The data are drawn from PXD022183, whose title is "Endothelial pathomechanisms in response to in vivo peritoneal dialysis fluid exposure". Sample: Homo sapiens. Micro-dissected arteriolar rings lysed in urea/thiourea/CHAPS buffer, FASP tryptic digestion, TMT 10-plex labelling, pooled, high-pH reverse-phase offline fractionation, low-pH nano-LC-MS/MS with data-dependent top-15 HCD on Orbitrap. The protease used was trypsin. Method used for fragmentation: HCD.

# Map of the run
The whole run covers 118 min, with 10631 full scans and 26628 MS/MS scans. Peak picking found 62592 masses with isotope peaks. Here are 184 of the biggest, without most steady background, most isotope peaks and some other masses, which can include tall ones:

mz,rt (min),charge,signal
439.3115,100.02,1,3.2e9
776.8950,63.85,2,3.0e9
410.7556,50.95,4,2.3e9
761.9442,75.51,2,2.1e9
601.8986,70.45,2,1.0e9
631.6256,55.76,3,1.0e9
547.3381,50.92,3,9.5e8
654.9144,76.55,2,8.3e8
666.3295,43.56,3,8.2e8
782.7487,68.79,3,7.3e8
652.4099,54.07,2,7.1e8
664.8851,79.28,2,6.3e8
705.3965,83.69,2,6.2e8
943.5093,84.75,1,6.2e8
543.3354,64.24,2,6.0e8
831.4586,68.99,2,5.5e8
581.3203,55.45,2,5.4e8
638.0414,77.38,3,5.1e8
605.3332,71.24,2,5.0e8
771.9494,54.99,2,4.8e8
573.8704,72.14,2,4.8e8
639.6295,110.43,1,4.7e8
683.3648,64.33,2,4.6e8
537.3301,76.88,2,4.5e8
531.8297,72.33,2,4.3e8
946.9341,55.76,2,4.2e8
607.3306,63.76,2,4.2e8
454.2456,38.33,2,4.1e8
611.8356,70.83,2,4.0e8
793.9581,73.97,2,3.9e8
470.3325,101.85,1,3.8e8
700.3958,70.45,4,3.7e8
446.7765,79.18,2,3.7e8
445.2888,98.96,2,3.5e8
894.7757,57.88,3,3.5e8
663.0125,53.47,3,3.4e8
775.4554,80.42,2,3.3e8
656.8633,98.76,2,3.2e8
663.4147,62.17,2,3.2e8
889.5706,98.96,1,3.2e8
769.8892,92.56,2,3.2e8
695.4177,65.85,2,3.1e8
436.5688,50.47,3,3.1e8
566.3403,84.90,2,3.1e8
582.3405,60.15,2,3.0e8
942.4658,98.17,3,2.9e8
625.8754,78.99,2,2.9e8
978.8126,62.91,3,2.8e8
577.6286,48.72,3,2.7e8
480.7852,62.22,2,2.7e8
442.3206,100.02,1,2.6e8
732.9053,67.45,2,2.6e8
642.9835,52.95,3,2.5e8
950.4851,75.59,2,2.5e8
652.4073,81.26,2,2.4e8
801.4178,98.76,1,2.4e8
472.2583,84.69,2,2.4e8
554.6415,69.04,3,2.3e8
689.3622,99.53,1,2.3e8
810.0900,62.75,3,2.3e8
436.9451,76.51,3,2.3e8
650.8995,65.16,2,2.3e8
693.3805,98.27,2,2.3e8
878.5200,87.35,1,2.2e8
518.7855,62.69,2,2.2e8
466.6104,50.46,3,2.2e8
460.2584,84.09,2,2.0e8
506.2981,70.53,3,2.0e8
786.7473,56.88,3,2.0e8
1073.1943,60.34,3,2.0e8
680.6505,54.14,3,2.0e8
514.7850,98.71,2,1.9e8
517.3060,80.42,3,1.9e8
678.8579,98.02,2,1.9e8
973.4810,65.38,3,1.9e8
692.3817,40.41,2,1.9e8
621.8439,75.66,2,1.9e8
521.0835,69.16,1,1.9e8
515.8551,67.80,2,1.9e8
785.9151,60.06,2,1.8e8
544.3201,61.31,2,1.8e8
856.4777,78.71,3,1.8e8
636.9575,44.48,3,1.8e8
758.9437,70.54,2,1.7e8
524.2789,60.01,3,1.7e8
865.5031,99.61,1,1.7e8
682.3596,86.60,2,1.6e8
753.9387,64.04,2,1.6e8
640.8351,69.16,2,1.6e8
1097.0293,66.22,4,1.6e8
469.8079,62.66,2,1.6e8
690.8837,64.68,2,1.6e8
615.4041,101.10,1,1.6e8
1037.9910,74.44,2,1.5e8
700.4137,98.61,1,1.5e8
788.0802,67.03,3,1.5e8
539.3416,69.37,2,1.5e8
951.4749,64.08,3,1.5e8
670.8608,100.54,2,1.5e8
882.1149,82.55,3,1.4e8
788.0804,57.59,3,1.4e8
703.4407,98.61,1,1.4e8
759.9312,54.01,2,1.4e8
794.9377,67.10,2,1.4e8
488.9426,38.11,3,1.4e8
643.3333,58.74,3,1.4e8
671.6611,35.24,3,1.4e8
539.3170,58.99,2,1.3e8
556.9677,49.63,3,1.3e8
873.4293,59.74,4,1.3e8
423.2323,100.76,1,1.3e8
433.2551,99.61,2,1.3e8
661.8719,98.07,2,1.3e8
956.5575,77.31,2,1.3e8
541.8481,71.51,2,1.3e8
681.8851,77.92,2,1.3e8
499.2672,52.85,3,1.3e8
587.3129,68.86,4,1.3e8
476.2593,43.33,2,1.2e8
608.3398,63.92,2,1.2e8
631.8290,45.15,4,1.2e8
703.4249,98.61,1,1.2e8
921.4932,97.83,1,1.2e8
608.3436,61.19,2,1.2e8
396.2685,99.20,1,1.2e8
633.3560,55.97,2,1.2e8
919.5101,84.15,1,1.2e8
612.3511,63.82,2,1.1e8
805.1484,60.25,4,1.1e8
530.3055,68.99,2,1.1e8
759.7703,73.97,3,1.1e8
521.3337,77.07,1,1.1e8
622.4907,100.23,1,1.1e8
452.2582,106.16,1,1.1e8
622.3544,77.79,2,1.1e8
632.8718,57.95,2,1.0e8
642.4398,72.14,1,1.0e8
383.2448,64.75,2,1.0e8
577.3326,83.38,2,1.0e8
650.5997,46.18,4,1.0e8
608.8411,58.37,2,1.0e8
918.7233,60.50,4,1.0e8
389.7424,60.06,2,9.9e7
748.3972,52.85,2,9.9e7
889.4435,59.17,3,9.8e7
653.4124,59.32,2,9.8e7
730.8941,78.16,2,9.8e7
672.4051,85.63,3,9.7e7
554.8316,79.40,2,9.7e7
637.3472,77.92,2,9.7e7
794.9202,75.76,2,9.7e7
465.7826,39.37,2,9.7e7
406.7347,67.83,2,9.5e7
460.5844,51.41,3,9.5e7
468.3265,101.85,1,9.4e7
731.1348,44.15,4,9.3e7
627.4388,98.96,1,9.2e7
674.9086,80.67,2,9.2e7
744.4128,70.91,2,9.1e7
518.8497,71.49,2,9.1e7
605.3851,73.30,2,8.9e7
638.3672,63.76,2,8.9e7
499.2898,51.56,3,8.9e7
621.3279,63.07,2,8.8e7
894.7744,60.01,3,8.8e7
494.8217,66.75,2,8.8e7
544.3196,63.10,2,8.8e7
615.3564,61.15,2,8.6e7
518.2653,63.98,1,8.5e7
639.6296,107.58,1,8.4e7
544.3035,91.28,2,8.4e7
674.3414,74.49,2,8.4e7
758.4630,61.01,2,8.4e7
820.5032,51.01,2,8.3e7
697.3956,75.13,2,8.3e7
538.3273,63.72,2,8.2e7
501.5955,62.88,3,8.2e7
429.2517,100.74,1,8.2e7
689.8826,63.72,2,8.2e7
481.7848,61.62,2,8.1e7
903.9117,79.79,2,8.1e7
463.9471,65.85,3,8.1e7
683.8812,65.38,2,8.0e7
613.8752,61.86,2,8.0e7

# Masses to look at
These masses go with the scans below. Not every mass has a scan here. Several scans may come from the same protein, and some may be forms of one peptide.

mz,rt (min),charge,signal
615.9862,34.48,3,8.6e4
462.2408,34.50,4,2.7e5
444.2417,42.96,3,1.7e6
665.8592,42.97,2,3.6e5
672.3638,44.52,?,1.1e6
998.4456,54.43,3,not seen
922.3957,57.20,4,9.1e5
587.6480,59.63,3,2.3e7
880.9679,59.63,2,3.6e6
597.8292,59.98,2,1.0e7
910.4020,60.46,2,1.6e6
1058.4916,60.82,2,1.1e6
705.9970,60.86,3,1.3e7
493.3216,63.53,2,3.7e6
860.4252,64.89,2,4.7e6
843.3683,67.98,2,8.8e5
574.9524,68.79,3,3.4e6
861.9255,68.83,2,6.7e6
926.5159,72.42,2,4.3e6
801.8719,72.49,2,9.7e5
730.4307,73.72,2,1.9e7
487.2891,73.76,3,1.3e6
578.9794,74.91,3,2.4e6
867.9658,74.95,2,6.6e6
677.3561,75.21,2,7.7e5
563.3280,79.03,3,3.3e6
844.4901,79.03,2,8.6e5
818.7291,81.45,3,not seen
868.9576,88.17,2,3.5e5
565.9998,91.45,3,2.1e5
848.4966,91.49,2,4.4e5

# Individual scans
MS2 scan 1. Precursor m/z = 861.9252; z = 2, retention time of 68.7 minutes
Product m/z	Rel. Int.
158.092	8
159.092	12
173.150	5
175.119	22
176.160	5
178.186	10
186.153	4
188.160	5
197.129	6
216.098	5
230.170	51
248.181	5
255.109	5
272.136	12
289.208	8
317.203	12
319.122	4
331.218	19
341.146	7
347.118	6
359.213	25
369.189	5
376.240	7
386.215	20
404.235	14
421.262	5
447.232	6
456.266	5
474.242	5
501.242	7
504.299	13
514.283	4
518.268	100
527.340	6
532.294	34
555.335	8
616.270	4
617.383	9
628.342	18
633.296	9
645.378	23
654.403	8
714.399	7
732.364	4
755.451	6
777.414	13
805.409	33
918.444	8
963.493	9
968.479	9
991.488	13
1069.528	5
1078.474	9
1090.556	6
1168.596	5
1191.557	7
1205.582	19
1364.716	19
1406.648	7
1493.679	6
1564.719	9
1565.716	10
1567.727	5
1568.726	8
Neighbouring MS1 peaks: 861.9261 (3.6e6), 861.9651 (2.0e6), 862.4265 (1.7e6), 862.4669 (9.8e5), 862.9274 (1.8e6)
Fragment ions: 175.119 -> y1, 447.232 -> y4, 518.268 -> y5, 633.296 -> y6, 732.364 -> y7, 918.444 -> y8, 1078.474 -> y9, 1191.557 -> y10, 1406.648 -> y12, 317.203 -> b1, 404.235 -> b2, 532.294 -> b3, 645.378 -> b4, 805.409 -> b5, 991.488 -> b6, 1090.556 -> b7, 1205.582 -> b8, 158.092 -> y1-NH3, 272.136 -> y2-NH3, 501.242 -> y5-NH3, 616.270 -> y6-NH3, 514.283 -> b3-H2O, 289.208 -> a1, 376.240 -> a2, 504.299 -> a3, 617.383 -> a4, 777.414 -> a5, 963.493 -> a6, 216.098 -> internal SQ, 319.122 -> internal C[+57.0215]W-CO, 347.118 -> internal C[+57.0215]W, 159.092 -> immonium W, 230.170 -> intact tag
Leading candidate: [+229.1629]-SSQLC[+57.0215]WVDAGTNR 0.99
Protein: Nidogen-1 (NID1, P14543)

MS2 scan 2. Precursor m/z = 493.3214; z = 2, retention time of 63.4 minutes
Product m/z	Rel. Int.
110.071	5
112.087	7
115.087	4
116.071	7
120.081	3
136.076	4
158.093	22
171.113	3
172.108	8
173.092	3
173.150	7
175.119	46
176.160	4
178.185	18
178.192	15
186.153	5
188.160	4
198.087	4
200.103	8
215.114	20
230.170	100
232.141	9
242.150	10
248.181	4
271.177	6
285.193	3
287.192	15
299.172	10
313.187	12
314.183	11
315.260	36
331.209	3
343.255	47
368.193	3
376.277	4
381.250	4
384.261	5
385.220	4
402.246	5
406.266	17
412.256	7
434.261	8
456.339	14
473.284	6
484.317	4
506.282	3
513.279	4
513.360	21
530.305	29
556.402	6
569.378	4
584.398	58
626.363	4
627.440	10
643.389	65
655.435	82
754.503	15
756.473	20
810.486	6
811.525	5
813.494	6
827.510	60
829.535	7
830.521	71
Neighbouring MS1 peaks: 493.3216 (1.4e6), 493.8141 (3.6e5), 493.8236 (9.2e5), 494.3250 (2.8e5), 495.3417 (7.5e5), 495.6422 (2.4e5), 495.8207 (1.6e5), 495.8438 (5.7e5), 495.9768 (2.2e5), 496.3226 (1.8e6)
Fragment ions: 175.119 -> y1, 232.141 -> y2, 331.209 -> y3, 402.246 -> y4, 473.284 -> y5, 530.305 -> y6, 643.389 -> y7, 343.255 -> b1, 456.339 -> b2, 513.360 -> b3, 584.398 -> b4, 655.435 -> b5, 754.503 -> b6, 811.525 -> b7, 158.093 -> y1-NH3, 215.114 -> y2-NH3, 314.183 -> y3-NH3, 385.220 -> y4-NH3, 513.279 -> y6-NH3, 626.363 -> y7-NH3, 315.260 -> a1, 556.402 -> a4, 627.440 -> a5, 484.317 -> precursor-H2O(2+), 171.113 -> internal IG, 200.103 -> internal GAA, 242.150 -> internal IGA, 299.172 -> internal GAAV, 313.187 -> internal IGAA, 112.087 -> immonium R-NH3, 230.170 -> intact tag
Leading candidate: [+229.1629]-IIGAAVGR 0.99
Protein: Molybdenum cofactor biosynthesis protein 1 (MOCS1, Q9NZB8)

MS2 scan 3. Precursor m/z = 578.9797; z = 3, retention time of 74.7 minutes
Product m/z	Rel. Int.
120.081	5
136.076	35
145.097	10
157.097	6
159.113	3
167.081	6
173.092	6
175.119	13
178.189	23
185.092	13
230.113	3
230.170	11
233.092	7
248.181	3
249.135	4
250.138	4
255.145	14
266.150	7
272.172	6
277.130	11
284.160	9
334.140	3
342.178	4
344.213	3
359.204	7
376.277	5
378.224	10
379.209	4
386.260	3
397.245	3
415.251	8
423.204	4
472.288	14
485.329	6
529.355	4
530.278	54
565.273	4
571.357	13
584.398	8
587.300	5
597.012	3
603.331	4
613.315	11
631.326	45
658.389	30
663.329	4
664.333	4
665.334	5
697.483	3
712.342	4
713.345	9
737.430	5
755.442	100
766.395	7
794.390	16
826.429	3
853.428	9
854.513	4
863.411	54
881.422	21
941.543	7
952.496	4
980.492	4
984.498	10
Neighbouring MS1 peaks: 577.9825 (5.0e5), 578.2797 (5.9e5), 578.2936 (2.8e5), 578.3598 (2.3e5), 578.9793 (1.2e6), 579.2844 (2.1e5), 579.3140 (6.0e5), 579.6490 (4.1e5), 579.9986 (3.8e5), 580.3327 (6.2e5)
Fragment ions: 175.119 -> y1, 272.172 -> y2, 359.204 -> y3, 472.288 -> y4, 571.357 -> y5, 658.389 -> y6, 755.442 -> y7, 378.224 -> y7(2+), 854.513 -> y8, 941.543 -> y9, 603.331 -> y11(2+), 344.213 -> b2, 415.251 -> b3, 530.278 -> b4, 631.326 -> b5, 794.390 -> b6, 881.422 -> b7, 980.492 -> b8, 255.145 -> y2-NH3, 342.178 -> y3-NH3, 737.430 -> y7-H2O, 397.245 -> b3-H2O, 613.315 -> b5-H2O, 863.411 -> b7-H2O, 766.395 -> a6, 853.428 -> a7, 952.496 -> a8, 157.097 -> internal PS-CO, 167.081 -> internal PS-H2O, 185.092 -> internal PS, 266.150 -> internal SVP-H2O, 284.160 -> internal SVP, 136.076 -> immonium Y, 230.170 -> intact tag
Leading candidate: [+229.1629]-GGADTYSVPSVLSPR 0.99
Protein: Nidogen-1 (NID1, P14543)

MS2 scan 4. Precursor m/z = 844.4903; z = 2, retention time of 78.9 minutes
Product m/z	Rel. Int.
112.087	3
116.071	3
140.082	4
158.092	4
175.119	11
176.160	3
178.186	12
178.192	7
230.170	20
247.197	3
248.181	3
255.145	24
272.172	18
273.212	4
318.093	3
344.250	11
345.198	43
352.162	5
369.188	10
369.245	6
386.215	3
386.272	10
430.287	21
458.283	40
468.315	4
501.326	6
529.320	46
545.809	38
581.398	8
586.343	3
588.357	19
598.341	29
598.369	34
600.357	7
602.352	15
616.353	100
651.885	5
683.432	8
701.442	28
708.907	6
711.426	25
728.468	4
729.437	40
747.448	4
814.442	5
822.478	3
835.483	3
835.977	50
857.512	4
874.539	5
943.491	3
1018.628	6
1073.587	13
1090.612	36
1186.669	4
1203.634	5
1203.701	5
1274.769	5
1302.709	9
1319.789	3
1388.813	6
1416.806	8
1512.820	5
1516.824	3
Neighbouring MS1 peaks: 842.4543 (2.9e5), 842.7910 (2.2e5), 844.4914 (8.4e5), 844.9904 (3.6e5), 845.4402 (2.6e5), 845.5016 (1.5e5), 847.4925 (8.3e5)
Fragment ions: 175.119 -> y1, 272.172 -> y2, 386.215 -> y3, 598.369 -> y5, 814.442 -> y7, 943.491 -> y8, 1203.634 -> y10, 1302.709 -> y11, 386.272 -> b1, 874.539 -> b5, 1090.612 -> b7, 545.809 -> b7(2+), 1203.701 -> b8, 602.352 -> b8(2+), 651.885 -> b9(2+), 1416.806 -> b10, 708.907 -> b10(2+), 158.092 -> y1-NH3, 255.145 -> y2-NH3, 369.188 -> y3-NH3, 468.315 -> b2-NH3, 581.398 -> b3-NH3, 728.468 -> b4-NH3, 857.512 -> b5-NH3, 1073.587 -> b7-NH3, 1186.669 -> b8-NH3, 1388.813 -> a10, 835.483 -> precursor-H2O(2+), 835.977 -> precursor-NH3(2+), 112.087 -> immonium R-NH3, 230.170 -> intact tag
Leading candidate: [+229.1629]-RVLFETDLVNPR 0.99
Protein: Nidogen-1 (NID1, P14543)

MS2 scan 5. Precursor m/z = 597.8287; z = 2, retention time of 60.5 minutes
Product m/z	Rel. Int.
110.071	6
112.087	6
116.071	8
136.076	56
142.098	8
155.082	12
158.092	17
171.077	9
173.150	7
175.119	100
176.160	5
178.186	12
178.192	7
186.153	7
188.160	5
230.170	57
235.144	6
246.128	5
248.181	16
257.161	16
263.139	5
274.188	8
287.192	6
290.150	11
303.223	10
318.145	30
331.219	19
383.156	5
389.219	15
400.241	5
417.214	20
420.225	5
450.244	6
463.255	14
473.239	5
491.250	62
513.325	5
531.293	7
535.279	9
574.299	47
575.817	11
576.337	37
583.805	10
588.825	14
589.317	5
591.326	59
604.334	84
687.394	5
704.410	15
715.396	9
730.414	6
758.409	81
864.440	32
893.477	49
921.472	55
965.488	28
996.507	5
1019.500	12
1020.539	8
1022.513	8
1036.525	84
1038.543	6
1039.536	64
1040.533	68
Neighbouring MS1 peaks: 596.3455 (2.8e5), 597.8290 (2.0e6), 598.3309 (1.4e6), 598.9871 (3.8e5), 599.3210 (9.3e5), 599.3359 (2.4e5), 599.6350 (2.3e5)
Fragment ions: 175.119 -> y1, 274.188 -> y2, 591.326 -> y5, 704.410 -> y6, 864.440 -> y7, 331.219 -> b1, 491.250 -> b2, 604.334 -> b3, 758.409 -> b5, 921.472 -> b6, 1020.539 -> b7, 158.092 -> y1-NH3, 257.161 -> y2-NH3, 420.225 -> y3-NH3, 574.299 -> y5-NH3, 473.239 -> b2-H2O, 303.223 -> a1, 463.255 -> a2, 576.337 -> a3, 730.414 -> a5, 893.477 -> a6, 588.825 -> precursor-H2O(2+), 589.317 -> precursor-NH3(2+), 155.082 -> internal PG, 235.144 -> internal YV-CO, 263.139 -> internal YV, 318.145 -> internal PGY, 417.214 -> internal PGYV, 112.087 -> immonium R-NH3, 136.076 -> immonium Y, 230.170 -> intact tag
Leading candidate: [+229.1629]-TC[+57.0215]LPGYVR 0.99
Protein: C4b-binding protein alpha chain (C4BPA, P04003)

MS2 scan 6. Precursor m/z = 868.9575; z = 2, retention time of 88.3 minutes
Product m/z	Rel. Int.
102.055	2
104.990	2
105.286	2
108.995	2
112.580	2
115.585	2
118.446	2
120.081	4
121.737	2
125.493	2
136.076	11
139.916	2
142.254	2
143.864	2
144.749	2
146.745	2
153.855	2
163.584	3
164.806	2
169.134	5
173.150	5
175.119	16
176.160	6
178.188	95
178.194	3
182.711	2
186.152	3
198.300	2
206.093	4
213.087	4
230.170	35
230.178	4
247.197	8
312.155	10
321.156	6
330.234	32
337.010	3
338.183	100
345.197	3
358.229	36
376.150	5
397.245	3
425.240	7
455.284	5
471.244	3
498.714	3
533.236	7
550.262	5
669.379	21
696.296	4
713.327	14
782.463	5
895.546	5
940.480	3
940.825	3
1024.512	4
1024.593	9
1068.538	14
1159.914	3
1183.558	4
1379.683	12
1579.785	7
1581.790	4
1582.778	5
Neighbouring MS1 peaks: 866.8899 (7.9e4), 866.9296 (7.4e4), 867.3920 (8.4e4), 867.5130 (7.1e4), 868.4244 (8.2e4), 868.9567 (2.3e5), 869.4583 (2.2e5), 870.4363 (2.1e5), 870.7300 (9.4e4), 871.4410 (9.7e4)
Fragment ions: 175.119 -> y1, 338.183 -> y2, 550.262 -> y4, 713.327 -> y5, 1068.538 -> y8, 1183.558 -> y9, 1379.683 -> y11, 358.229 -> b1, 455.284 -> b2, 669.379 -> b4, 782.463 -> b5, 895.546 -> b6, 1024.593 -> b7, 321.156 -> y2-NH3, 533.236 -> y4-NH3, 696.296 -> y5-NH3, 330.234 -> a1, 213.087 -> internal PD, 312.155 -> internal PVD, 376.150 -> internal YPD, 425.240 -> internal PVDL, 471.244 -> internal DLLE, 102.055 -> immonium E, 136.076 -> immonium Y, 230.170 -> intact tag
Leading candidate: [+229.1629]-QPVDLLEYPDYR 0.99
Protein: PH-interacting protein (PHIP, Q8WWQ0)

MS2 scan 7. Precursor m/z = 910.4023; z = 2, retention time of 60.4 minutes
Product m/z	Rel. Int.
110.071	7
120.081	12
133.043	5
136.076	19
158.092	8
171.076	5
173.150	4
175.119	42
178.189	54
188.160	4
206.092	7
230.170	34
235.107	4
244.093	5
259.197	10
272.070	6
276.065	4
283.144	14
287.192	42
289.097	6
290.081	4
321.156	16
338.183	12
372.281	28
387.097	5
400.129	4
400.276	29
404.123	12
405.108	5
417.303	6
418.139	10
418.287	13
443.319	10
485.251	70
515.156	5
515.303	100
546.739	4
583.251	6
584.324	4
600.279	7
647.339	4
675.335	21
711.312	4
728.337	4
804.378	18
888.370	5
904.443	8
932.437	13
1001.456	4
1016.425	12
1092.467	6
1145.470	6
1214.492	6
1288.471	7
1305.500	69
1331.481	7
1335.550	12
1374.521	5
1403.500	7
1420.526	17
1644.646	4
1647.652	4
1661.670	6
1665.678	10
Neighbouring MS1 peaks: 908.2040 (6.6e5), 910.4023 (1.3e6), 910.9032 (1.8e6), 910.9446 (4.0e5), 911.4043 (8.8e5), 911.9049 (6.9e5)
Fragment ions: 175.119 -> y1, 338.183 -> y2, 485.251 -> y3, 600.279 -> y4, 728.337 -> y5, 888.370 -> y6, 1016.425 -> y7, 1145.470 -> y8, 1305.500 -> y9, 1420.526 -> y10, 287.192 -> b1, 400.276 -> b2, 515.303 -> b3, 675.335 -> b4, 804.378 -> b5, 932.437 -> b6, 1092.467 -> b7, 1335.550 -> b9, 158.092 -> y1-NH3, 321.156 -> y2-NH3, 583.251 -> y4-NH3, 711.312 -> y5-NH3, 1288.471 -> y9-NH3, 1403.500 -> y10-NH3, 259.197 -> a1, 372.281 -> a2, 647.339 -> a4, 904.443 -> a6, 244.093 -> internal QD, 272.070 -> internal C[+57.0215]E-H2O, 276.065 -> internal N[+0.9840]C[+57.0215], 289.097 -> internal QC[+57.0215], 290.081 -> internal C[+57.0215]E, 387.097 -> internal N[+0.9840]C[+57.0215]E-H2O, 400.129 -> internal C[+57.0215]EQ-H2O, 404.123 -> internal C[+57.0215]QD, 405.108 -> internal N[+0.9840]C[+57.0215]E, 418.139 -> internal C[+57.0215]EQ, 120.081 -> immonium F, 133.043 -> immonium C(cam), 136.076 -> immonium Y, 230.170 -> intact tag
Leading candidate: [+229.1629]-GLN[+0.9840]C[+57.0215]EQC[+57.0215]QDFYR 0.99
Protein: Laminin subunit beta-2 (LAMB2, P55268)

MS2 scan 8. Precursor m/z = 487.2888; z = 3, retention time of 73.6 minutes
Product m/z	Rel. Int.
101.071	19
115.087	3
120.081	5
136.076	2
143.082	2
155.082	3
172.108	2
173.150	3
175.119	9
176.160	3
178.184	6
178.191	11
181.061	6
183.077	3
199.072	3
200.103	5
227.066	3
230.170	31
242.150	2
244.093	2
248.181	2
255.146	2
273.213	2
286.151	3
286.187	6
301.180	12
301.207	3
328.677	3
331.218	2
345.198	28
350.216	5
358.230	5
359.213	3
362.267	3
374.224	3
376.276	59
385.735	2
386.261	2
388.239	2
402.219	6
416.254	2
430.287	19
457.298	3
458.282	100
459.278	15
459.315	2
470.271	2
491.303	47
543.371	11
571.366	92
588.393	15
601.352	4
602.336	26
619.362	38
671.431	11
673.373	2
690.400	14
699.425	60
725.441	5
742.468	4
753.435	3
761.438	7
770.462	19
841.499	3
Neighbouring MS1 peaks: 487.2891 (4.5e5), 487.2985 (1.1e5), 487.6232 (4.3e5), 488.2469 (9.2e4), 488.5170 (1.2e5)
Fragment ions: 376.276 -> y1, 491.303 -> y2, 619.362 -> y3, 690.400 -> y4, 761.438 -> y5, 345.198 -> b1, 458.282 -> b2, 571.366 -> b3, 699.425 -> b4, 770.462 -> b5, 841.499 -> b6, 601.352 -> y3-H2O, 602.336 -> y3-NH3, 301.180 -> y3-H2O(2+), 673.373 -> y4-NH3, 753.435 -> b5-NH3, 430.287 -> a2, 543.371 -> a3, 671.431 -> a4, 742.468 -> a5, 115.087 -> internal AA-CO, 143.082 -> internal AA, 172.108 -> internal QA-CO, 200.103 -> internal QA, 242.150 -> internal LQ, 244.093 -> internal QD, 101.071 -> immonium Q, 230.170 -> intact tag
Leading candidate: [+229.1629]-DLLQAAQDK[+229.1629] 0.99
Protein: Laminin subunit beta-2 (LAMB2, P55268)

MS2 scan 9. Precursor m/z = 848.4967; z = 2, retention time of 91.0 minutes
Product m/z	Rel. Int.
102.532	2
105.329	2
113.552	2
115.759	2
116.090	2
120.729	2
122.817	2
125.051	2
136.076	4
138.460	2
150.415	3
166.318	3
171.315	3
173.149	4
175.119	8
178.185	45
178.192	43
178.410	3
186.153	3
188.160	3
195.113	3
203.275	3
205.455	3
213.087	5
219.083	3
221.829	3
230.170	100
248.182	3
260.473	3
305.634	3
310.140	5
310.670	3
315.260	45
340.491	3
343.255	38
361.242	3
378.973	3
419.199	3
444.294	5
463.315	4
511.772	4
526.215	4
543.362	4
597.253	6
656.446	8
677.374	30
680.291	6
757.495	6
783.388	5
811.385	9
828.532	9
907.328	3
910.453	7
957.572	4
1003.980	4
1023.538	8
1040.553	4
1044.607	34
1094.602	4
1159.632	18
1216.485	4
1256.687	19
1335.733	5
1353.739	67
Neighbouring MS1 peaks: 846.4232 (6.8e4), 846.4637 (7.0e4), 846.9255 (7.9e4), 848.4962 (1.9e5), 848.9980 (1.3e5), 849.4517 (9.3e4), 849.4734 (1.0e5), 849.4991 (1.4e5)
Fragment ions: 175.119 -> y1, 444.294 -> y4, 543.362 -> y5, 656.446 -> y6, 757.495 -> y7, 828.532 -> y8, 957.572 -> y9, 1044.607 -> y10, 1159.632 -> y11, 1256.687 -> y12, 1353.739 -> y13, 677.374 -> y13(2+), 343.255 -> b1, 1040.553 -> b8, 1335.733 -> y13-H2O, 315.260 -> a1, 195.113 -> internal PP, 213.087 -> internal PD, 310.140 -> internal PPD, 526.215 -> internal PPDSE, 597.253 -> internal PPDSEA, 230.170 -> intact tag
Leading candidate: [+229.1629]-IPPDSEATLVLVGR 0.99
Protein: Band 3 anion transport protein (SLC4A1, P02730)

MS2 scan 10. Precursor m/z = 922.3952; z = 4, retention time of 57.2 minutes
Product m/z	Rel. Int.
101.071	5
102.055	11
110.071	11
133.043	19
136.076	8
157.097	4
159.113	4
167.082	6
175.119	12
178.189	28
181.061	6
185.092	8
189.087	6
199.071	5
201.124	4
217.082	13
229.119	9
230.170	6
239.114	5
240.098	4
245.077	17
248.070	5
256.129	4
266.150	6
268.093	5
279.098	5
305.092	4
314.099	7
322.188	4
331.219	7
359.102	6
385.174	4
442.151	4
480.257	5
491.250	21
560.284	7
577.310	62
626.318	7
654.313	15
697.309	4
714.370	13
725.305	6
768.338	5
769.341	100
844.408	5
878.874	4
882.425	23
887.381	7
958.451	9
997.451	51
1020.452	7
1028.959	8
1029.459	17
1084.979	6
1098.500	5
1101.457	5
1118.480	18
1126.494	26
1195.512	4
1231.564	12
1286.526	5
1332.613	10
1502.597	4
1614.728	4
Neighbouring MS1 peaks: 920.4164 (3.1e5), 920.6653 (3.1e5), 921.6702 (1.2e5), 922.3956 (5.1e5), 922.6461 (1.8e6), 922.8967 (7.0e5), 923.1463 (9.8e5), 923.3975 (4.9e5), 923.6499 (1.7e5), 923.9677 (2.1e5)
Fragment ions: 175.119 -> y1, 322.188 -> y2, 480.257 -> y4, 577.310 -> y5, 844.408 -> y7, 958.451 -> y8, 1118.480 -> y9, 1231.564 -> y10, 1332.613 -> y11, 887.381 -> y15(2+), 1028.959 -> y18(2+), 331.219 -> b1, 491.250 -> b2, 654.313 -> b3, 769.341 -> b4, 882.425 -> b5, 997.451 -> b6, 1126.494 -> b7, 1286.526 -> b8, 1502.597 -> b10, 560.284 -> y5-NH3, 1101.457 -> y9-NH3, 878.874 -> y15-NH3(2+), 1020.452 -> y18-NH3(2+), 626.318 -> a3, 1098.500 -> a7, 157.097 -> internal PS-CO, 167.082 -> internal PS-H2O, 185.092 -> internal PS, 189.087 -> internal SE-CO, 199.071 -> internal SE-H2O, 201.124 -> internal DI-CO, 217.082 -> internal SE, 229.119 -> internal DI, 239.114 -> internal HT, 245.077 -> internal DE, 248.070 -> internal C[+57.0215]S, 256.129 -> internal PGT, 279.098 -> internal YD, 305.092 -> internal C[+57.0215]GS, 442.151 -> internal C[+57.0215]GSH, 101.071 -> immonium Q, 102.055 -> immonium E, 110.071 -> immonium H, 133.043 -> immonium C(cam), 136.076 -> immonium Y, 230.170 -> intact tag, 1029.459 -> y18(2+) isotope
Leading candidate: [+229.1629]-TC[+57.0215]YDIDEC[+57.0215]SEQPSVC[+57.0215]GSHTIC[+57.0215]NNH[+15.9949]PGTFR 0.35 or other 0.65
Protein: Nidogen-1 (NID1, P14543), if the peptide is right

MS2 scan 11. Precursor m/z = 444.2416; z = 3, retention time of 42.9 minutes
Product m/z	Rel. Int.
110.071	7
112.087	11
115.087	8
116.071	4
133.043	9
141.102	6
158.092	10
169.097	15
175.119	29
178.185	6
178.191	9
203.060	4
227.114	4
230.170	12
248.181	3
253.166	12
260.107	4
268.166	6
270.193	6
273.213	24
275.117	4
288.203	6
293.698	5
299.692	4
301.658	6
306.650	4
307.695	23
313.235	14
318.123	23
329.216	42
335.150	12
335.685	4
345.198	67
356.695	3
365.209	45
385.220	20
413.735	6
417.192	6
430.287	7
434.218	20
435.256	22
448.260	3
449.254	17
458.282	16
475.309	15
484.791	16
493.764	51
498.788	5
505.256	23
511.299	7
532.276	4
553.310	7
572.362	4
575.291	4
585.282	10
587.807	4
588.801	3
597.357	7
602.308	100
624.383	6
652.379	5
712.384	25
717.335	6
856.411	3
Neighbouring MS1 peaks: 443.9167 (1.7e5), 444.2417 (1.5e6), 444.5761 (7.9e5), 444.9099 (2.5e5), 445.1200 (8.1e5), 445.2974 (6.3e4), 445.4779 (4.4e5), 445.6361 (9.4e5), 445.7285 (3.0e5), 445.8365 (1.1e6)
Fragment ions: 175.119 -> y1, 335.150 -> y2, 434.218 -> y3, 505.256 -> y4, 602.308 -> y5, 301.658 -> y5(2+), 717.335 -> y6, 493.764 -> y8(2+), 345.198 -> b1, 458.282 -> b2, 307.695 -> b3(2+), 365.209 -> b4(2+), 413.735 -> b5(2+), 449.254 -> b6(2+), 498.788 -> b7(2+), 158.092 -> y1-NH3, 318.123 -> y2-NH3, 417.192 -> y3-NH3, 585.282 -> y5-NH3, 856.411 -> y7-NH3, 597.357 -> b3-NH3, 712.384 -> b4-NH3, 356.695 -> b4-NH3(2+), 430.287 -> a2, 141.102 -> internal PA-CO, 169.097 -> internal PA, 260.107 -> internal VC[+57.0215], 268.166 -> internal PAV, 270.193 -> internal LR, 385.220 -> internal LRD, 112.087 -> immonium R-NH3, 133.043 -> immonium C(cam), 230.170 -> intact tag
Leading candidate: [+229.1629]-DLRDPAVC[+57.0215]R 0.99
Protein: Laminin subunit beta-2 (LAMB2, P55268)

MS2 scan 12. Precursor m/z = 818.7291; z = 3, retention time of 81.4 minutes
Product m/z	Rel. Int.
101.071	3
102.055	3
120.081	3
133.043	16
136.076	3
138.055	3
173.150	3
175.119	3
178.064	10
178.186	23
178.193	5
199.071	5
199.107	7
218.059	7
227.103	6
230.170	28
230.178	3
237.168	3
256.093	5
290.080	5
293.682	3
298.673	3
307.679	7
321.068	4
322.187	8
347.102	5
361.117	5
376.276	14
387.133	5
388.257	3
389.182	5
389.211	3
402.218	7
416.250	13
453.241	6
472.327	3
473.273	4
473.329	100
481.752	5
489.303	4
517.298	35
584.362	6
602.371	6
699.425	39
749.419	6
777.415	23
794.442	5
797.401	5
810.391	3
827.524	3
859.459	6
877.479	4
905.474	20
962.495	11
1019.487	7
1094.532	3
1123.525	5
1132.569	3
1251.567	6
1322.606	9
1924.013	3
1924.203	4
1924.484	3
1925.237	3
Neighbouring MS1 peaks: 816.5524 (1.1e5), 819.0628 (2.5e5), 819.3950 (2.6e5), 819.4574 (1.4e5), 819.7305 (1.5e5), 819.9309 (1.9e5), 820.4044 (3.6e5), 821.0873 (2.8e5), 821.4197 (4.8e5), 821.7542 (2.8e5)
Fragment ions: 376.276 -> y1, 473.329 -> y2, 237.168 -> y2(2+), 602.371 -> y3, 699.425 -> y4, 859.459 -> y5, 1019.487 -> y6, 1132.569 -> y7, 416.250 -> b1, 517.298 -> b2, 777.415 -> b4, 905.474 -> b5, 962.495 -> b6, 1251.567 -> b8, 1322.606 -> b9, 584.362 -> y3-H2O, 388.257 -> a1, 489.303 -> a2, 749.419 -> a4, 877.479 -> a5, 199.107 -> internal TP, 218.059 -> internal GC[+57.0215], 227.103 -> internal PE, 290.080 -> internal C[+57.0215]E, 321.068 -> internal C[+57.0215]C[+57.0215], 347.102 -> internal GC[+57.0215]E, 361.117 -> internal C[+57.0215]EA, 387.133 -> internal C[+57.0215]PE, 389.182 -> internal PYQ, 101.071 -> immonium Q, 102.055 -> immonium E, 133.043 -> immonium C(cam), 136.076 -> immonium Y, 230.170 -> intact tag
Leading candidate: [+229.1629]-WTPYQGC[+57.0215]EALC[+57.0215]C[+57.0215]PEPK[+229.1629] 0.99
Protein: C4b-binding protein alpha chain (C4BPA, P04003)

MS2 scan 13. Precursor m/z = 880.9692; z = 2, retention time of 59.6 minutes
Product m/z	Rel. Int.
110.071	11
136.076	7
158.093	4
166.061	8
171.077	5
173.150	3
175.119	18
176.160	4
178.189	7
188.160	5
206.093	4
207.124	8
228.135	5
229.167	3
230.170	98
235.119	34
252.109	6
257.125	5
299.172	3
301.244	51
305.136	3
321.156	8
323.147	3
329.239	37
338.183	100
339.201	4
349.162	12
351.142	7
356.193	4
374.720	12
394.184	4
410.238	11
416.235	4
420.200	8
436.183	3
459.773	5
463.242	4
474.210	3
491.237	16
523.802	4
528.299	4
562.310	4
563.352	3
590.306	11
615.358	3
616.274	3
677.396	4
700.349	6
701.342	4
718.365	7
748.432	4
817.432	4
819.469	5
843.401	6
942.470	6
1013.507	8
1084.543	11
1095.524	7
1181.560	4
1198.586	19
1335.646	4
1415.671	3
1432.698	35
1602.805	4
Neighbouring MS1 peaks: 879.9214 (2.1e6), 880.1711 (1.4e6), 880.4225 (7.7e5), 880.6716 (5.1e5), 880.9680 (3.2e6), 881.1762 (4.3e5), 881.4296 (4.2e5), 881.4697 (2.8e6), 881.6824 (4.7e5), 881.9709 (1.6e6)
Fragment ions: 175.119 -> y1, 338.183 -> y2, 616.274 -> y4, 843.401 -> y6, 942.470 -> y7, 1013.507 -> y8, 1084.543 -> y9, 1198.586 -> y10, 1335.646 -> y11, 1432.698 -> y12, 329.239 -> b1, 563.352 -> b3, 677.396 -> b4, 748.432 -> b5, 819.469 -> b6, 410.238 -> b6(2+), 459.773 -> b7(2+), 523.802 -> b8(2+), 158.093 -> y1-NH3, 321.156 -> y2-NH3, 436.183 -> y3-NH3, 1181.560 -> y10-NH3, 1415.671 -> y12-NH3, 301.244 -> a1, 207.124 -> internal PH-CO, 228.135 -> internal VQ, 235.119 -> internal PH, 252.109 -> internal HN, 257.125 -> internal NAA, 299.172 -> internal AVQ, 323.147 -> internal HNA, 349.162 -> internal PHN, 356.193 -> internal NAAV, 394.184 -> internal HNAA, 420.200 -> internal PHNA, 491.237 -> internal PHNAA, 590.306 -> internal PHNAAV, 110.071 -> immonium H, 136.076 -> immonium Y, 230.170 -> intact tag
Leading candidate: [+229.1629]-VPHNAAVQVYDYR 0.99
Protein: Major vault protein (MVP, Q14764)

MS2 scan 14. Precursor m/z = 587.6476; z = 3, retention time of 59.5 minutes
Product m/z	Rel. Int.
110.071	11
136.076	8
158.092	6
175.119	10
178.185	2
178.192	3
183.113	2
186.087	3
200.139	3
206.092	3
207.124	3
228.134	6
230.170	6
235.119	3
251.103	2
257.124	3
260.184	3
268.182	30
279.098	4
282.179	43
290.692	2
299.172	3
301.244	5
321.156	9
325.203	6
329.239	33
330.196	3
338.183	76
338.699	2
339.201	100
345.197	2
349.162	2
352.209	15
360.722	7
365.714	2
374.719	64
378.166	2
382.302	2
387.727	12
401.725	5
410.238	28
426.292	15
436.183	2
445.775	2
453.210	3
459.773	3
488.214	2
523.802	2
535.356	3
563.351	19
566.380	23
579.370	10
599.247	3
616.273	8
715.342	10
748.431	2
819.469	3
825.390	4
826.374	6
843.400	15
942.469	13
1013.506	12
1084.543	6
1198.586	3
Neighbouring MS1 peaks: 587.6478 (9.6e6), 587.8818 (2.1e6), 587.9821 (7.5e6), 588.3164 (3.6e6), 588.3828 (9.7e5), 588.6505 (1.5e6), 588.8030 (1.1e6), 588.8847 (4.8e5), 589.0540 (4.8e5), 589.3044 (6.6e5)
The same neutral mass as scan 13, in a different charge state and at about the same time. Recurring here: that scan's y1, y2, y4, y6, y7, y8, y9 and y10.
Fragment ions: 175.119 -> y1, 338.183 -> y2, 453.210 -> y3, 616.273 -> y4, 715.342 -> y5, 843.400 -> y6, 942.469 -> y7, 1013.506 -> y8, 1084.543 -> y9, 1198.586 -> y10, 329.239 -> b1, 426.292 -> b2, 563.351 -> b3, 282.179 -> b3(2+), 339.201 -> b4(2+), 748.431 -> b5, 374.719 -> b5(2+), 819.469 -> b6, 410.238 -> b6(2+), 459.773 -> b7(2+), 523.802 -> b8(2+), 158.092 -> y1-NH3, 321.156 -> y2-NH3, 436.183 -> y3-NH3, 599.247 -> y4-NH3, 825.390 -> y6-H2O, 826.374 -> y6-NH3, 330.196 -> b4-H2O(2+), 365.714 -> b5-H2O(2+), 401.725 -> b6-NH3(2+), 301.244 -> a1, 535.356 -> a3, 186.087 -> internal NA, 200.139 -> internal VQ-CO, 207.124 -> internal PH-CO, 228.134 -> internal VQ, 235.119 -> internal PH, 251.103 -> internal YD-CO, 257.124 -> internal NAA, 279.098 -> internal YD, 299.172 -> internal AVQ, 349.162 -> internal PHN, 378.166 -> internal VYD, 110.071 -> immonium H, 136.076 -> immonium Y, 230.170 -> intact tag
Leading candidate: [+229.1629]-VPHNAAVQVYDYR 0.99
Protein: Major vault protein (MVP, Q14764)

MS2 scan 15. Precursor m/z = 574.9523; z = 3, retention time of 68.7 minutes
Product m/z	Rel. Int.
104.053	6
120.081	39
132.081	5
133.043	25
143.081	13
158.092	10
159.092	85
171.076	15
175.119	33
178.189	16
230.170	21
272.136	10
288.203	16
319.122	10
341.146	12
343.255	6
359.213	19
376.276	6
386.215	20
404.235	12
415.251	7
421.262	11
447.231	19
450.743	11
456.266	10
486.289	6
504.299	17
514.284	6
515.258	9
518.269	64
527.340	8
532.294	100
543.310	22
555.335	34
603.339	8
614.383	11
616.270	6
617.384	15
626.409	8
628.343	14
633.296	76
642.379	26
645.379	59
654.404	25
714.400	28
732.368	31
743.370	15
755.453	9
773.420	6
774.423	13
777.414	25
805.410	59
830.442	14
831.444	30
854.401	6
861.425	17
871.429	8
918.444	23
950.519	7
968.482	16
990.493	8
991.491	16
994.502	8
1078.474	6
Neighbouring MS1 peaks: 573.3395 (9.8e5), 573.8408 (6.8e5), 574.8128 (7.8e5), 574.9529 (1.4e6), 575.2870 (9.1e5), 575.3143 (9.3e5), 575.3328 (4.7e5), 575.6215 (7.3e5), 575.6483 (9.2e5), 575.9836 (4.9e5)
Same neutral mass as scan 1, at another charge and at about the same time. Recurring here: scan 1's b6, y1, y4, y5, y6, y7, y8 and y9.
Fragment ions: 175.119 -> y1, 447.231 -> y4, 518.269 -> y5, 633.296 -> y6, 732.368 -> y7, 918.444 -> y8, 1078.474 -> y9, 404.235 -> b2, 532.294 -> b3, 645.379 -> b4, 805.410 -> b5, 991.491 -> b6, 158.092 -> y1-NH3, 272.136 -> y2-NH3, 616.270 -> y6-NH3, 514.284 -> b3-H2O, 504.299 -> a3, 617.384 -> a4, 777.414 -> a5, 133.043 -> immonium C(cam), 159.092 -> immonium W, 230.170 -> intact tag
Leading candidate: [+229.1629]-SSQLC[+57.0215]WVDAGTNR 0.99
Protein: Nidogen-1 (NID1, P14543)

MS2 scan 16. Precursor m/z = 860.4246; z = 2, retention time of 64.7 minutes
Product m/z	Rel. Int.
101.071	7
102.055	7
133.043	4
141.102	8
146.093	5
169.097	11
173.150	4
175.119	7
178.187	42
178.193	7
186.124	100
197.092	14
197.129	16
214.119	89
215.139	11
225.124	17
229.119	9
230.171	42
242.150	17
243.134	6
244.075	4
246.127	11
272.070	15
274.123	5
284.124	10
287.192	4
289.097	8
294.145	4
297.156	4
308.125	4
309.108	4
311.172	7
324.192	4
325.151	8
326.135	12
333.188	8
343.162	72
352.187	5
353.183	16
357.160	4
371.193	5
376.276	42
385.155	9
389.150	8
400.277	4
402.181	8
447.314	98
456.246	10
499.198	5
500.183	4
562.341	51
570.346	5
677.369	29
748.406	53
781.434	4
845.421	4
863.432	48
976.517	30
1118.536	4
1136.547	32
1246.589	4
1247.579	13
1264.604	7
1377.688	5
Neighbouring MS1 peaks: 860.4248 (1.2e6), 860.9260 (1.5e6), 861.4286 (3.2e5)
Fragment ions: 376.276 -> y1, 447.314 -> y2, 562.341 -> y3, 677.369 -> y4, 748.406 -> y5, 863.432 -> y6, 976.517 -> y7, 1136.547 -> y8, 1264.604 -> y9, 1377.688 -> y10, 214.119 -> b2, 343.162 -> b3, 456.246 -> b4, 845.421 -> y6-H2O, 1118.536 -> y8-H2O, 1246.589 -> y9-H2O, 1247.579 -> y9-NH3, 197.092 -> b2-NH3, 325.151 -> b3-H2O, 326.135 -> b3-NH3, 186.124 -> a2, 215.139 -> internal EL-CO, 225.124 -> internal EL-H2O, 229.119 -> internal VE, 242.150 -> internal LQ, 243.134 -> internal EL, 246.127 -> internal C[+57.0215]L-CO, 274.123 -> internal C[+57.0215]L, 289.097 -> internal QC[+57.0215], 353.183 -> internal ELQ-H2O, 371.193 -> internal ELQ, 389.150 -> internal C[+57.0215]LD, 402.181 -> internal LQC[+57.0215], 101.071 -> immonium Q, 102.055 -> immonium E, 133.043 -> immonium C(cam), 230.171 -> intact tag
Leading candidate: NVELQC[+57.0215]LDADDAK[+229.1629] 0.99
Protein: Band 3 anion transport protein (SLC4A1, P02730)

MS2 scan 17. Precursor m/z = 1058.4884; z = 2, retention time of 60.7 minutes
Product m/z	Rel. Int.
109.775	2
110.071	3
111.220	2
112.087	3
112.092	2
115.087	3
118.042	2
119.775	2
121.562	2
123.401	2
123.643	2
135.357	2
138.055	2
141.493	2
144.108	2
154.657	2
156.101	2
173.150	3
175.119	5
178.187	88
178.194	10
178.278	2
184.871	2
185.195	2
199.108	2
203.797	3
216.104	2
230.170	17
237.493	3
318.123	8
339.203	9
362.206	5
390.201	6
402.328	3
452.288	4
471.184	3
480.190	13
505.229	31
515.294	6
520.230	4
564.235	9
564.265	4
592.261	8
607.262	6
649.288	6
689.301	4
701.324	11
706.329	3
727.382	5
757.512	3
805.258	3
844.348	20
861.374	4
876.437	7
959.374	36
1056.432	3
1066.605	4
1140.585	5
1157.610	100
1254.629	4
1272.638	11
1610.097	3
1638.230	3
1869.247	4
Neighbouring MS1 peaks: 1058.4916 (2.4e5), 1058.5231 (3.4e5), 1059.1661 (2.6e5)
Fragment ions: 175.119 -> y1, 520.230 -> y4, 607.262 -> y5, 706.329 -> y6, 876.437 -> y8, 1157.610 -> y11, 1272.638 -> y12, 390.201 -> b1, 505.229 -> b2, 592.261 -> b3, 844.348 -> b5, 959.374 -> b6, 1056.432 -> b7, 564.235 -> b8(2+), 649.288 -> b10(2+), 318.123 -> y2-NH3, 689.301 -> y6-NH3, 1140.585 -> y11-NH3, 1254.629 -> y12-H2O, 362.206 -> a1, 564.265 -> a3, 339.203 -> internal PALG, 452.288 -> internal PALGL, 110.071 -> immonium H, 112.087 -> immonium R-NH3, 230.170 -> intact tag
Leading candidate: [+229.1629]-C[+57.0215]DSHDDPALGLVSGQC[+57.0215]R 0.99
Protein: Laminin subunit beta-2 (LAMB2, P55268)

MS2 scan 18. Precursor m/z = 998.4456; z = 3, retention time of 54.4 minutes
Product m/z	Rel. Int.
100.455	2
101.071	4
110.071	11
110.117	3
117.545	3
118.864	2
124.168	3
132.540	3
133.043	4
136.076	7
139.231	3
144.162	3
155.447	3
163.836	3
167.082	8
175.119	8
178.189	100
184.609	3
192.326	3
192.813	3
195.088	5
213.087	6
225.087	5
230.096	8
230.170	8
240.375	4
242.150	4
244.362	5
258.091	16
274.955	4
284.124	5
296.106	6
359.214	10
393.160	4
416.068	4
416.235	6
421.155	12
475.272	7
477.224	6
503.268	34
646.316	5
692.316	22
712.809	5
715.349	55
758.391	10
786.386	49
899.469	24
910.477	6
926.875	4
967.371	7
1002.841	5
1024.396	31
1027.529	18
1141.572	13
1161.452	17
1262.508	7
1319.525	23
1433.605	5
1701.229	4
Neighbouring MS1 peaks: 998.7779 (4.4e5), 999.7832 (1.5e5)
Fragment ions: 175.119 -> y1, 477.224 -> y4, 692.316 -> y6, 967.371 -> y8, 1024.396 -> y9, 1161.452 -> y10, 1262.508 -> y11, 1319.525 -> y12, 926.875 -> y16(2+), 359.214 -> b1, 416.235 -> b2, 503.268 -> b3, 715.349 -> b5, 786.386 -> b6, 899.469 -> b7, 1027.529 -> b8, 1141.572 -> b9, 475.272 -> a3, 758.391 -> a6, 195.088 -> internal HG, 213.087 -> internal PD, 230.096 -> internal PC[+57.0215]-CO, 242.150 -> internal LQ, 258.091 -> internal PC[+57.0215], 284.124 -> internal PDA, 421.155 -> internal PC[+57.0215]Y, 101.071 -> immonium Q, 110.071 -> immonium H, 133.043 -> immonium C(cam), 136.076 -> immonium Y, 230.170 -> intact tag
Leading candidate: [+229.1629]-EGSPDALQNPC[+57.0215]YIGTHGC[+57.0215]DTNAAC[+57.0215]R 0.99
Protein: Nidogen-1 (NID1, P14543)

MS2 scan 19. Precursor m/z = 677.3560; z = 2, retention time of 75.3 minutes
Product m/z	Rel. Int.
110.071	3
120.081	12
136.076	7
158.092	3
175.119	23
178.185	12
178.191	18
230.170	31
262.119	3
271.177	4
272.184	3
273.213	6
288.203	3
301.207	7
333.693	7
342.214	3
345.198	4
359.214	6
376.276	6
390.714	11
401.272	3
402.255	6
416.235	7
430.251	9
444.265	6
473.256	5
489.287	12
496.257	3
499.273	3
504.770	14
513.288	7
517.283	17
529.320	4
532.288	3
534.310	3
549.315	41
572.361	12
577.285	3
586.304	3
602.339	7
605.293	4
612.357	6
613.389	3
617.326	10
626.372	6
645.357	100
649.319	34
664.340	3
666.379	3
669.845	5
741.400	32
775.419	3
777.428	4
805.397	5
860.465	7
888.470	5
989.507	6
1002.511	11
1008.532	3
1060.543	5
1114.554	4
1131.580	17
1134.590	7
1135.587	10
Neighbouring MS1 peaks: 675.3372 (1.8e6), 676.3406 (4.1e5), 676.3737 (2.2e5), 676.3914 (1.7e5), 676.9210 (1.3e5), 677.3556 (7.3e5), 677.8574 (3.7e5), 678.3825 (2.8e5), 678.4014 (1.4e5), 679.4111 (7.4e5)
Fragment ions: 175.119 -> y1, 288.203 -> y2, 549.315 -> y4, 664.340 -> y5, 777.428 -> y6, 301.207 -> b1, 430.251 -> b2, 577.285 -> b3, 805.397 -> b5, 158.092 -> y1-NH3, 271.177 -> y2-NH3, 532.288 -> y4-NH3, 860.465 -> y7-CH4SO, 989.507 -> y8-CH4SO, 513.288 -> b3-CH4SO, 626.372 -> b4-CH4SO, 741.400 -> b5-CH4SO, 888.470 -> b6-CH4SO, 1002.511 -> b7-CH4SO, 273.213 -> a1, 402.255 -> a2, 645.357 -> precursor-CH4SO(2+), 120.081 -> immonium F, 230.170 -> intact tag
Leading candidate: [+229.1629]-AEM[+15.9949]IDFNIR 0.99
Protein: Junctional adhesion molecule B (JAM2, P57087)

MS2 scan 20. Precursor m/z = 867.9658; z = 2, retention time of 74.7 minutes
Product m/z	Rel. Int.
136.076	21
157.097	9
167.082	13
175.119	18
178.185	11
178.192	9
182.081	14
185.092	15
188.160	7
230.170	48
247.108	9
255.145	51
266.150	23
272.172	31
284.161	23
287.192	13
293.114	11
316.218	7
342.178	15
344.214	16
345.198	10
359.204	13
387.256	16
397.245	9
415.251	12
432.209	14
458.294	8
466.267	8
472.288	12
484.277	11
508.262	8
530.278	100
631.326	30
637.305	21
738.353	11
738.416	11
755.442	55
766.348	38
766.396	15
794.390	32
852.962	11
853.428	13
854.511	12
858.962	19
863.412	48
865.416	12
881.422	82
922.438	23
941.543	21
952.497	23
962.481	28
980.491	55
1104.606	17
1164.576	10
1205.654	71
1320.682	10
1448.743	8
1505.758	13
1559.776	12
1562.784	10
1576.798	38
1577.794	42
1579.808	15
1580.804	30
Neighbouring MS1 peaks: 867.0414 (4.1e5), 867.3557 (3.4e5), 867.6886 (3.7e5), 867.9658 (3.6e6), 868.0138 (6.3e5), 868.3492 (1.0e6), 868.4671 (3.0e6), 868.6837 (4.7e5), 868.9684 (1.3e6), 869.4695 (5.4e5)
Same neutral mass as scan 3, in a different charge state and at about the same time. Shared peaks include that scan's b8, y1, y2, y3, y4, y7, y8 and y9.
Fragment ions: 175.119 -> y1, 272.172 -> y2, 359.204 -> y3, 472.288 -> y4, 755.442 -> y7, 854.511 -> y8, 941.543 -> y9, 1104.606 -> y10, 1205.654 -> y11, 1320.682 -> y12, 1448.743 -> y14, 287.192 -> b1, 344.214 -> b2, 415.251 -> b3, 530.278 -> b4, 631.326 -> b5, 794.390 -> b6, 881.422 -> b7, 980.491 -> b8, 1164.576 -> b10, 255.145 -> y2-NH3, 342.178 -> y3-NH3, 738.416 -> y7-NH3, 863.412 -> b7-H2O, 962.481 -> b8-H2O, 316.218 -> a2, 387.256 -> a3, 766.396 -> a6, 853.428 -> a7, 952.497 -> a8, 858.962 -> precursor-H2O(2+), 157.097 -> internal PS-CO, 167.082 -> internal PS-H2O, 185.092 -> internal PS, 266.150 -> internal SVP-H2O, 284.161 -> internal SVP, 397.245 -> internal PSVL, 484.277 -> internal PSVLS, 136.076 -> immonium Y, 230.170 -> intact tag
Leading candidate: [+229.1629]-GGADTYSVPSVLSPR 0.99
Protein: Nidogen-1 (NID1, P14543)

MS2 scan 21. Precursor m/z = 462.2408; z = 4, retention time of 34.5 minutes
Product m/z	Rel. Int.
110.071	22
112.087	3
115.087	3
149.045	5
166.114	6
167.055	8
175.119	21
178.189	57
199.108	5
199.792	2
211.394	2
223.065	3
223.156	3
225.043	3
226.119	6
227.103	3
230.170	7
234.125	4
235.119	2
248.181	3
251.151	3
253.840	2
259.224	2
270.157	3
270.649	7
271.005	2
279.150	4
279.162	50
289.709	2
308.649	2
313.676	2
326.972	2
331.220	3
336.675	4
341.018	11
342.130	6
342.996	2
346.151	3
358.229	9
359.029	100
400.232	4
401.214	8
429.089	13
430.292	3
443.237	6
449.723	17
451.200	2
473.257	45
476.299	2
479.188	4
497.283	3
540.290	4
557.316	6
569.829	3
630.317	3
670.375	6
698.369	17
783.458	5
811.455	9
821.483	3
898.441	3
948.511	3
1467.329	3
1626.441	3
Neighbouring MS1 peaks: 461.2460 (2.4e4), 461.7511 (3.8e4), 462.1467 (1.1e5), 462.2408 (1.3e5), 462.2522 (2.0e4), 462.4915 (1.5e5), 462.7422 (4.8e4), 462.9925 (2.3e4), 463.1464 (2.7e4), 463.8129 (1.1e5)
Fragment ions: 175.119 -> y1, 331.220 -> y2, 166.114 -> y2(2+), 557.316 -> y4, 279.162 -> y4(2+), 336.675 -> y5(2+), 898.441 -> y7, 449.723 -> y7(2+), 358.229 -> b1, 473.257 -> b2, 698.369 -> b4, 811.455 -> b5, 948.511 -> b6, 443.237 -> y3-NH3, 540.290 -> y4-NH3, 270.157 -> y4-H2O(2+), 270.649 -> y4-NH3(2+), 630.317 -> y10-NH3(2+), 670.375 -> a4, 783.458 -> a5, 199.108 -> internal PE-CO, 223.156 -> internal LH-CO, 226.119 -> internal PQ, 227.103 -> internal PE, 235.119 -> internal HP, 251.151 -> internal LH, 342.130 -> internal PED, 479.188 -> internal HPED, 110.071 -> immonium H, 112.087 -> immonium R-NH3, 230.170 -> intact tag
Leading candidate: [+229.1629]-QDPQLHPEDPERR 0.99
Protein: Large ribosomal subunit protein bL28m (MRPL28, Q13084)

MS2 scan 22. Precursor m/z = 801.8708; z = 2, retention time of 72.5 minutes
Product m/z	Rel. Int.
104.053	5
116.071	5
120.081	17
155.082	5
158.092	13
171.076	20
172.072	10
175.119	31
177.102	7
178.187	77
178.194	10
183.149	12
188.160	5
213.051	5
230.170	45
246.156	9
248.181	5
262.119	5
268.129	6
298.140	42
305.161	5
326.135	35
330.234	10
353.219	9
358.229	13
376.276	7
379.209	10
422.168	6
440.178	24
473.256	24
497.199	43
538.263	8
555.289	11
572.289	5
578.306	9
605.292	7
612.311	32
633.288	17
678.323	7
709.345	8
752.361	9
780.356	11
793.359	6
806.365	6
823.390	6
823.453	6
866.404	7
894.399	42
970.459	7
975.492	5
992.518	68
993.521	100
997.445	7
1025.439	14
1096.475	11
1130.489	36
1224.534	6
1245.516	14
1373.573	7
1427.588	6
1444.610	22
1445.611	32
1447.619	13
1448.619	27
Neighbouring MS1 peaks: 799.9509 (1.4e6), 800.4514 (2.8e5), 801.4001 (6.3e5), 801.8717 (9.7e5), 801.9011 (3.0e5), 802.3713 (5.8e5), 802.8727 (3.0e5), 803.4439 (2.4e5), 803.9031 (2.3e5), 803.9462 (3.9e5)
Fragment ions: 175.119 -> y1, 379.209 -> y3, 578.306 -> y5, 709.345 -> y6, 823.390 -> y7, 970.459 -> y8, 1130.489 -> y9, 1245.516 -> y10, 358.229 -> b1, 473.256 -> b2, 633.288 -> b3, 780.356 -> b4, 894.399 -> b5, 1025.439 -> b6, 1096.475 -> b7, 1224.534 -> b8, 158.092 -> y1-NH3, 305.161 -> y2-NH3, 806.365 -> y7-NH3, 330.234 -> a1, 605.292 -> a3, 752.361 -> a4, 866.404 -> a5, 997.445 -> a6, 793.359 -> precursor-NH3(2+), 104.053 -> immonium M, 120.081 -> immonium F, 230.170 -> intact tag
Leading candidate: [+229.1629]-QDC[+57.0215]FNMAQGFR 0.99
Protein: 2'-5'-oligoadenylate synthase 3 (OAS3, Q9Y6K5)

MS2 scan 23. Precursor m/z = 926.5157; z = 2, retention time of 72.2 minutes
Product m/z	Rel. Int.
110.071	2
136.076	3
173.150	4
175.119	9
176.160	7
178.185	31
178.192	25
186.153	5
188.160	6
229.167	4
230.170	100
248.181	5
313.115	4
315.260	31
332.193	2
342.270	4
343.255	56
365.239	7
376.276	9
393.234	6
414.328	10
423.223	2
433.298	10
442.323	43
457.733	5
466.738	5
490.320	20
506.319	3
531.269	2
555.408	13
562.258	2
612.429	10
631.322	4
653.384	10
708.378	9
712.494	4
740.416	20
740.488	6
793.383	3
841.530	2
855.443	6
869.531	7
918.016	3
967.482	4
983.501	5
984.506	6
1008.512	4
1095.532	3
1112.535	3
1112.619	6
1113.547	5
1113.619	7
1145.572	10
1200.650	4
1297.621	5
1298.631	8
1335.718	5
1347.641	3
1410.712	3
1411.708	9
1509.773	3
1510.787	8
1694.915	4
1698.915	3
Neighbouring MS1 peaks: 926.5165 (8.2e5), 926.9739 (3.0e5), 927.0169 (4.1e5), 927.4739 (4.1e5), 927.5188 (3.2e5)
Fragment ions: 376.276 -> y1, 433.298 -> y2, 490.320 -> y3, 653.384 -> y4, 740.416 -> y5, 855.443 -> y6, 983.501 -> y7, 1112.535 -> y8, 1297.621 -> y10, 1410.712 -> y11, 1509.773 -> y12, 343.255 -> b1, 442.323 -> b2, 555.408 -> b3, 612.429 -> b4, 740.488 -> b5, 869.531 -> b6, 1112.619 -> b8, 315.260 -> a1, 414.328 -> a2, 712.494 -> a5, 136.076 -> immonium Y, 230.170 -> intact tag, 984.506 -> y7 isotope, 1113.619 -> b8 isotope
Leading candidate: [+229.1629]-IVLGQEQDSYGGK[+229.1629] 0.99
Protein: Serum amyloid P-component (APCS, P02743)

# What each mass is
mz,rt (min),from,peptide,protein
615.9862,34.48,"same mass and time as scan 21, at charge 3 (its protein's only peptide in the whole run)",[+229.1629]-QDPQLHPEDPERR,MRPL28 (rests on one peptide)
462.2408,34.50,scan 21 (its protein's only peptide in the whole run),[+229.1629]-QDPQLHPEDPERR,MRPL28 (rests on one peptide)
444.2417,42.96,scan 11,[+229.1629]-DLRDPAVC[+57.0215]R,LAMB2
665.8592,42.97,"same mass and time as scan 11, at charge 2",[+229.1629]-DLRDPAVC[+57.0215]R,LAMB2
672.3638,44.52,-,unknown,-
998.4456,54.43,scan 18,[+229.1629]-EGSPDALQNPC[+57.0215]YIGTHGC[+57.0215]DTNAAC[+57.0215]R,NID1
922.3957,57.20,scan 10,[+229.1629]-TC[+57.0215]YDIDEC[+57.0215]SEQPSVC[+57.0215]GSHTIC[+57.0215]NNH[+15.9949]PGTFR (only a guess),"NID1, if the peptide is right"
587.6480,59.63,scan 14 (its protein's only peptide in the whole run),[+229.1629]-VPHNAAVQVYDYR,MVP (rests on one peptide)
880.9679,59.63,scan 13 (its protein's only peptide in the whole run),[+229.1629]-VPHNAAVQVYDYR,MVP (rests on one peptide)
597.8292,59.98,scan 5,[+229.1629]-TC[+57.0215]LPGYVR,C4BPA
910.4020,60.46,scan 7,[+229.1629]-GLN[+0.9840]C[+57.0215]EQC[+57.0215]QDFYR,LAMB2
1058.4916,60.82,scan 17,[+229.1629]-C[+57.0215]DSHDDPALGLVSGQC[+57.0215]R,LAMB2
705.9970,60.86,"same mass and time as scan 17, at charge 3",[+229.1629]-C[+57.0215]DSHDDPALGLVSGQC[+57.0215]R,LAMB2
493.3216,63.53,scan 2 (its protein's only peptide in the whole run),[+229.1629]-IIGAAVGR,MOCS1 (rests on one peptide)
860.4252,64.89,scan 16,NVELQC[+57.0215]LDADDAK[+229.1629],SLC4A1
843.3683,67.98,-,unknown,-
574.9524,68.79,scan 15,[+229.1629]-SSQLC[+57.0215]WVDAGTNR,NID1
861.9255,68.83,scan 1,[+229.1629]-SSQLC[+57.0215]WVDAGTNR,NID1
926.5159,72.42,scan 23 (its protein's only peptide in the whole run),[+229.1629]-IVLGQEQDSYGGK[+229.1629],APCS (rests on one peptide)
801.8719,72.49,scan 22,[+229.1629]-QDC[+57.0215]FNMAQGFR,OAS3
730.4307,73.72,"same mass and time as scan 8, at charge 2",[+229.1629]-DLLQAAQDK[+229.1629],LAMB2
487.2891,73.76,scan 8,[+229.1629]-DLLQAAQDK[+229.1629],LAMB2
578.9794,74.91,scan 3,[+229.1629]-GGADTYSVPSVLSPR,NID1
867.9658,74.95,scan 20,[+229.1629]-GGADTYSVPSVLSPR,NID1
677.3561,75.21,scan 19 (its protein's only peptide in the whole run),[+229.1629]-AEM[+15.9949]IDFNIR,JAM2 (rests on one peptide)
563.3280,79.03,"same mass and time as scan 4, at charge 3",[+229.1629]-RVLFETDLVNPR,NID1
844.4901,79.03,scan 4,[+229.1629]-RVLFETDLVNPR,NID1
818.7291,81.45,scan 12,[+229.1629]-WTPYQGC[+57.0215]EALC[+57.0215]C[+57.0215]PEPK[+229.1629],C4BPA
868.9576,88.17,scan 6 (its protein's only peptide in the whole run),[+229.1629]-QPVDLLEYPDYR,PHIP (rests on one peptide)
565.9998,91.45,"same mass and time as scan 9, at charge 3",[+229.1629]-IPPDSEATLVLVGR,SLC4A1
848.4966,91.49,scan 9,[+229.1629]-IPPDSEATLVLVGR,SLC4A1

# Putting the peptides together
- Scans 1, 3, 4, 15, 18 and 20: 4 peptides of Nidogen-1 (NID1, P14543). These scans cover residues 321-335, 662-686, 1056-1067 and 1120-1132 of its 1247 residues. Scan 10 may belong here too.
- Scans 5 and 12: 2 peptides of C4b-binding protein alpha chain (C4BPA, P04003). These scans cover residues 80-87 and 354-369 of its 597 residues.
- Scans 7, 8, 11 and 17: 4 peptides of Laminin subunit beta-2 (LAMB2, P55268). These scans cover residues 318-329, 400-408, 423-439 and 1740-1748 of its 1798 residues.
- Scans 9 and 16: 2 peptides of Band 3 anion transport protein (SLC4A1, P02730). These scans cover residues 220-233 and 880-892 of its 911 residues.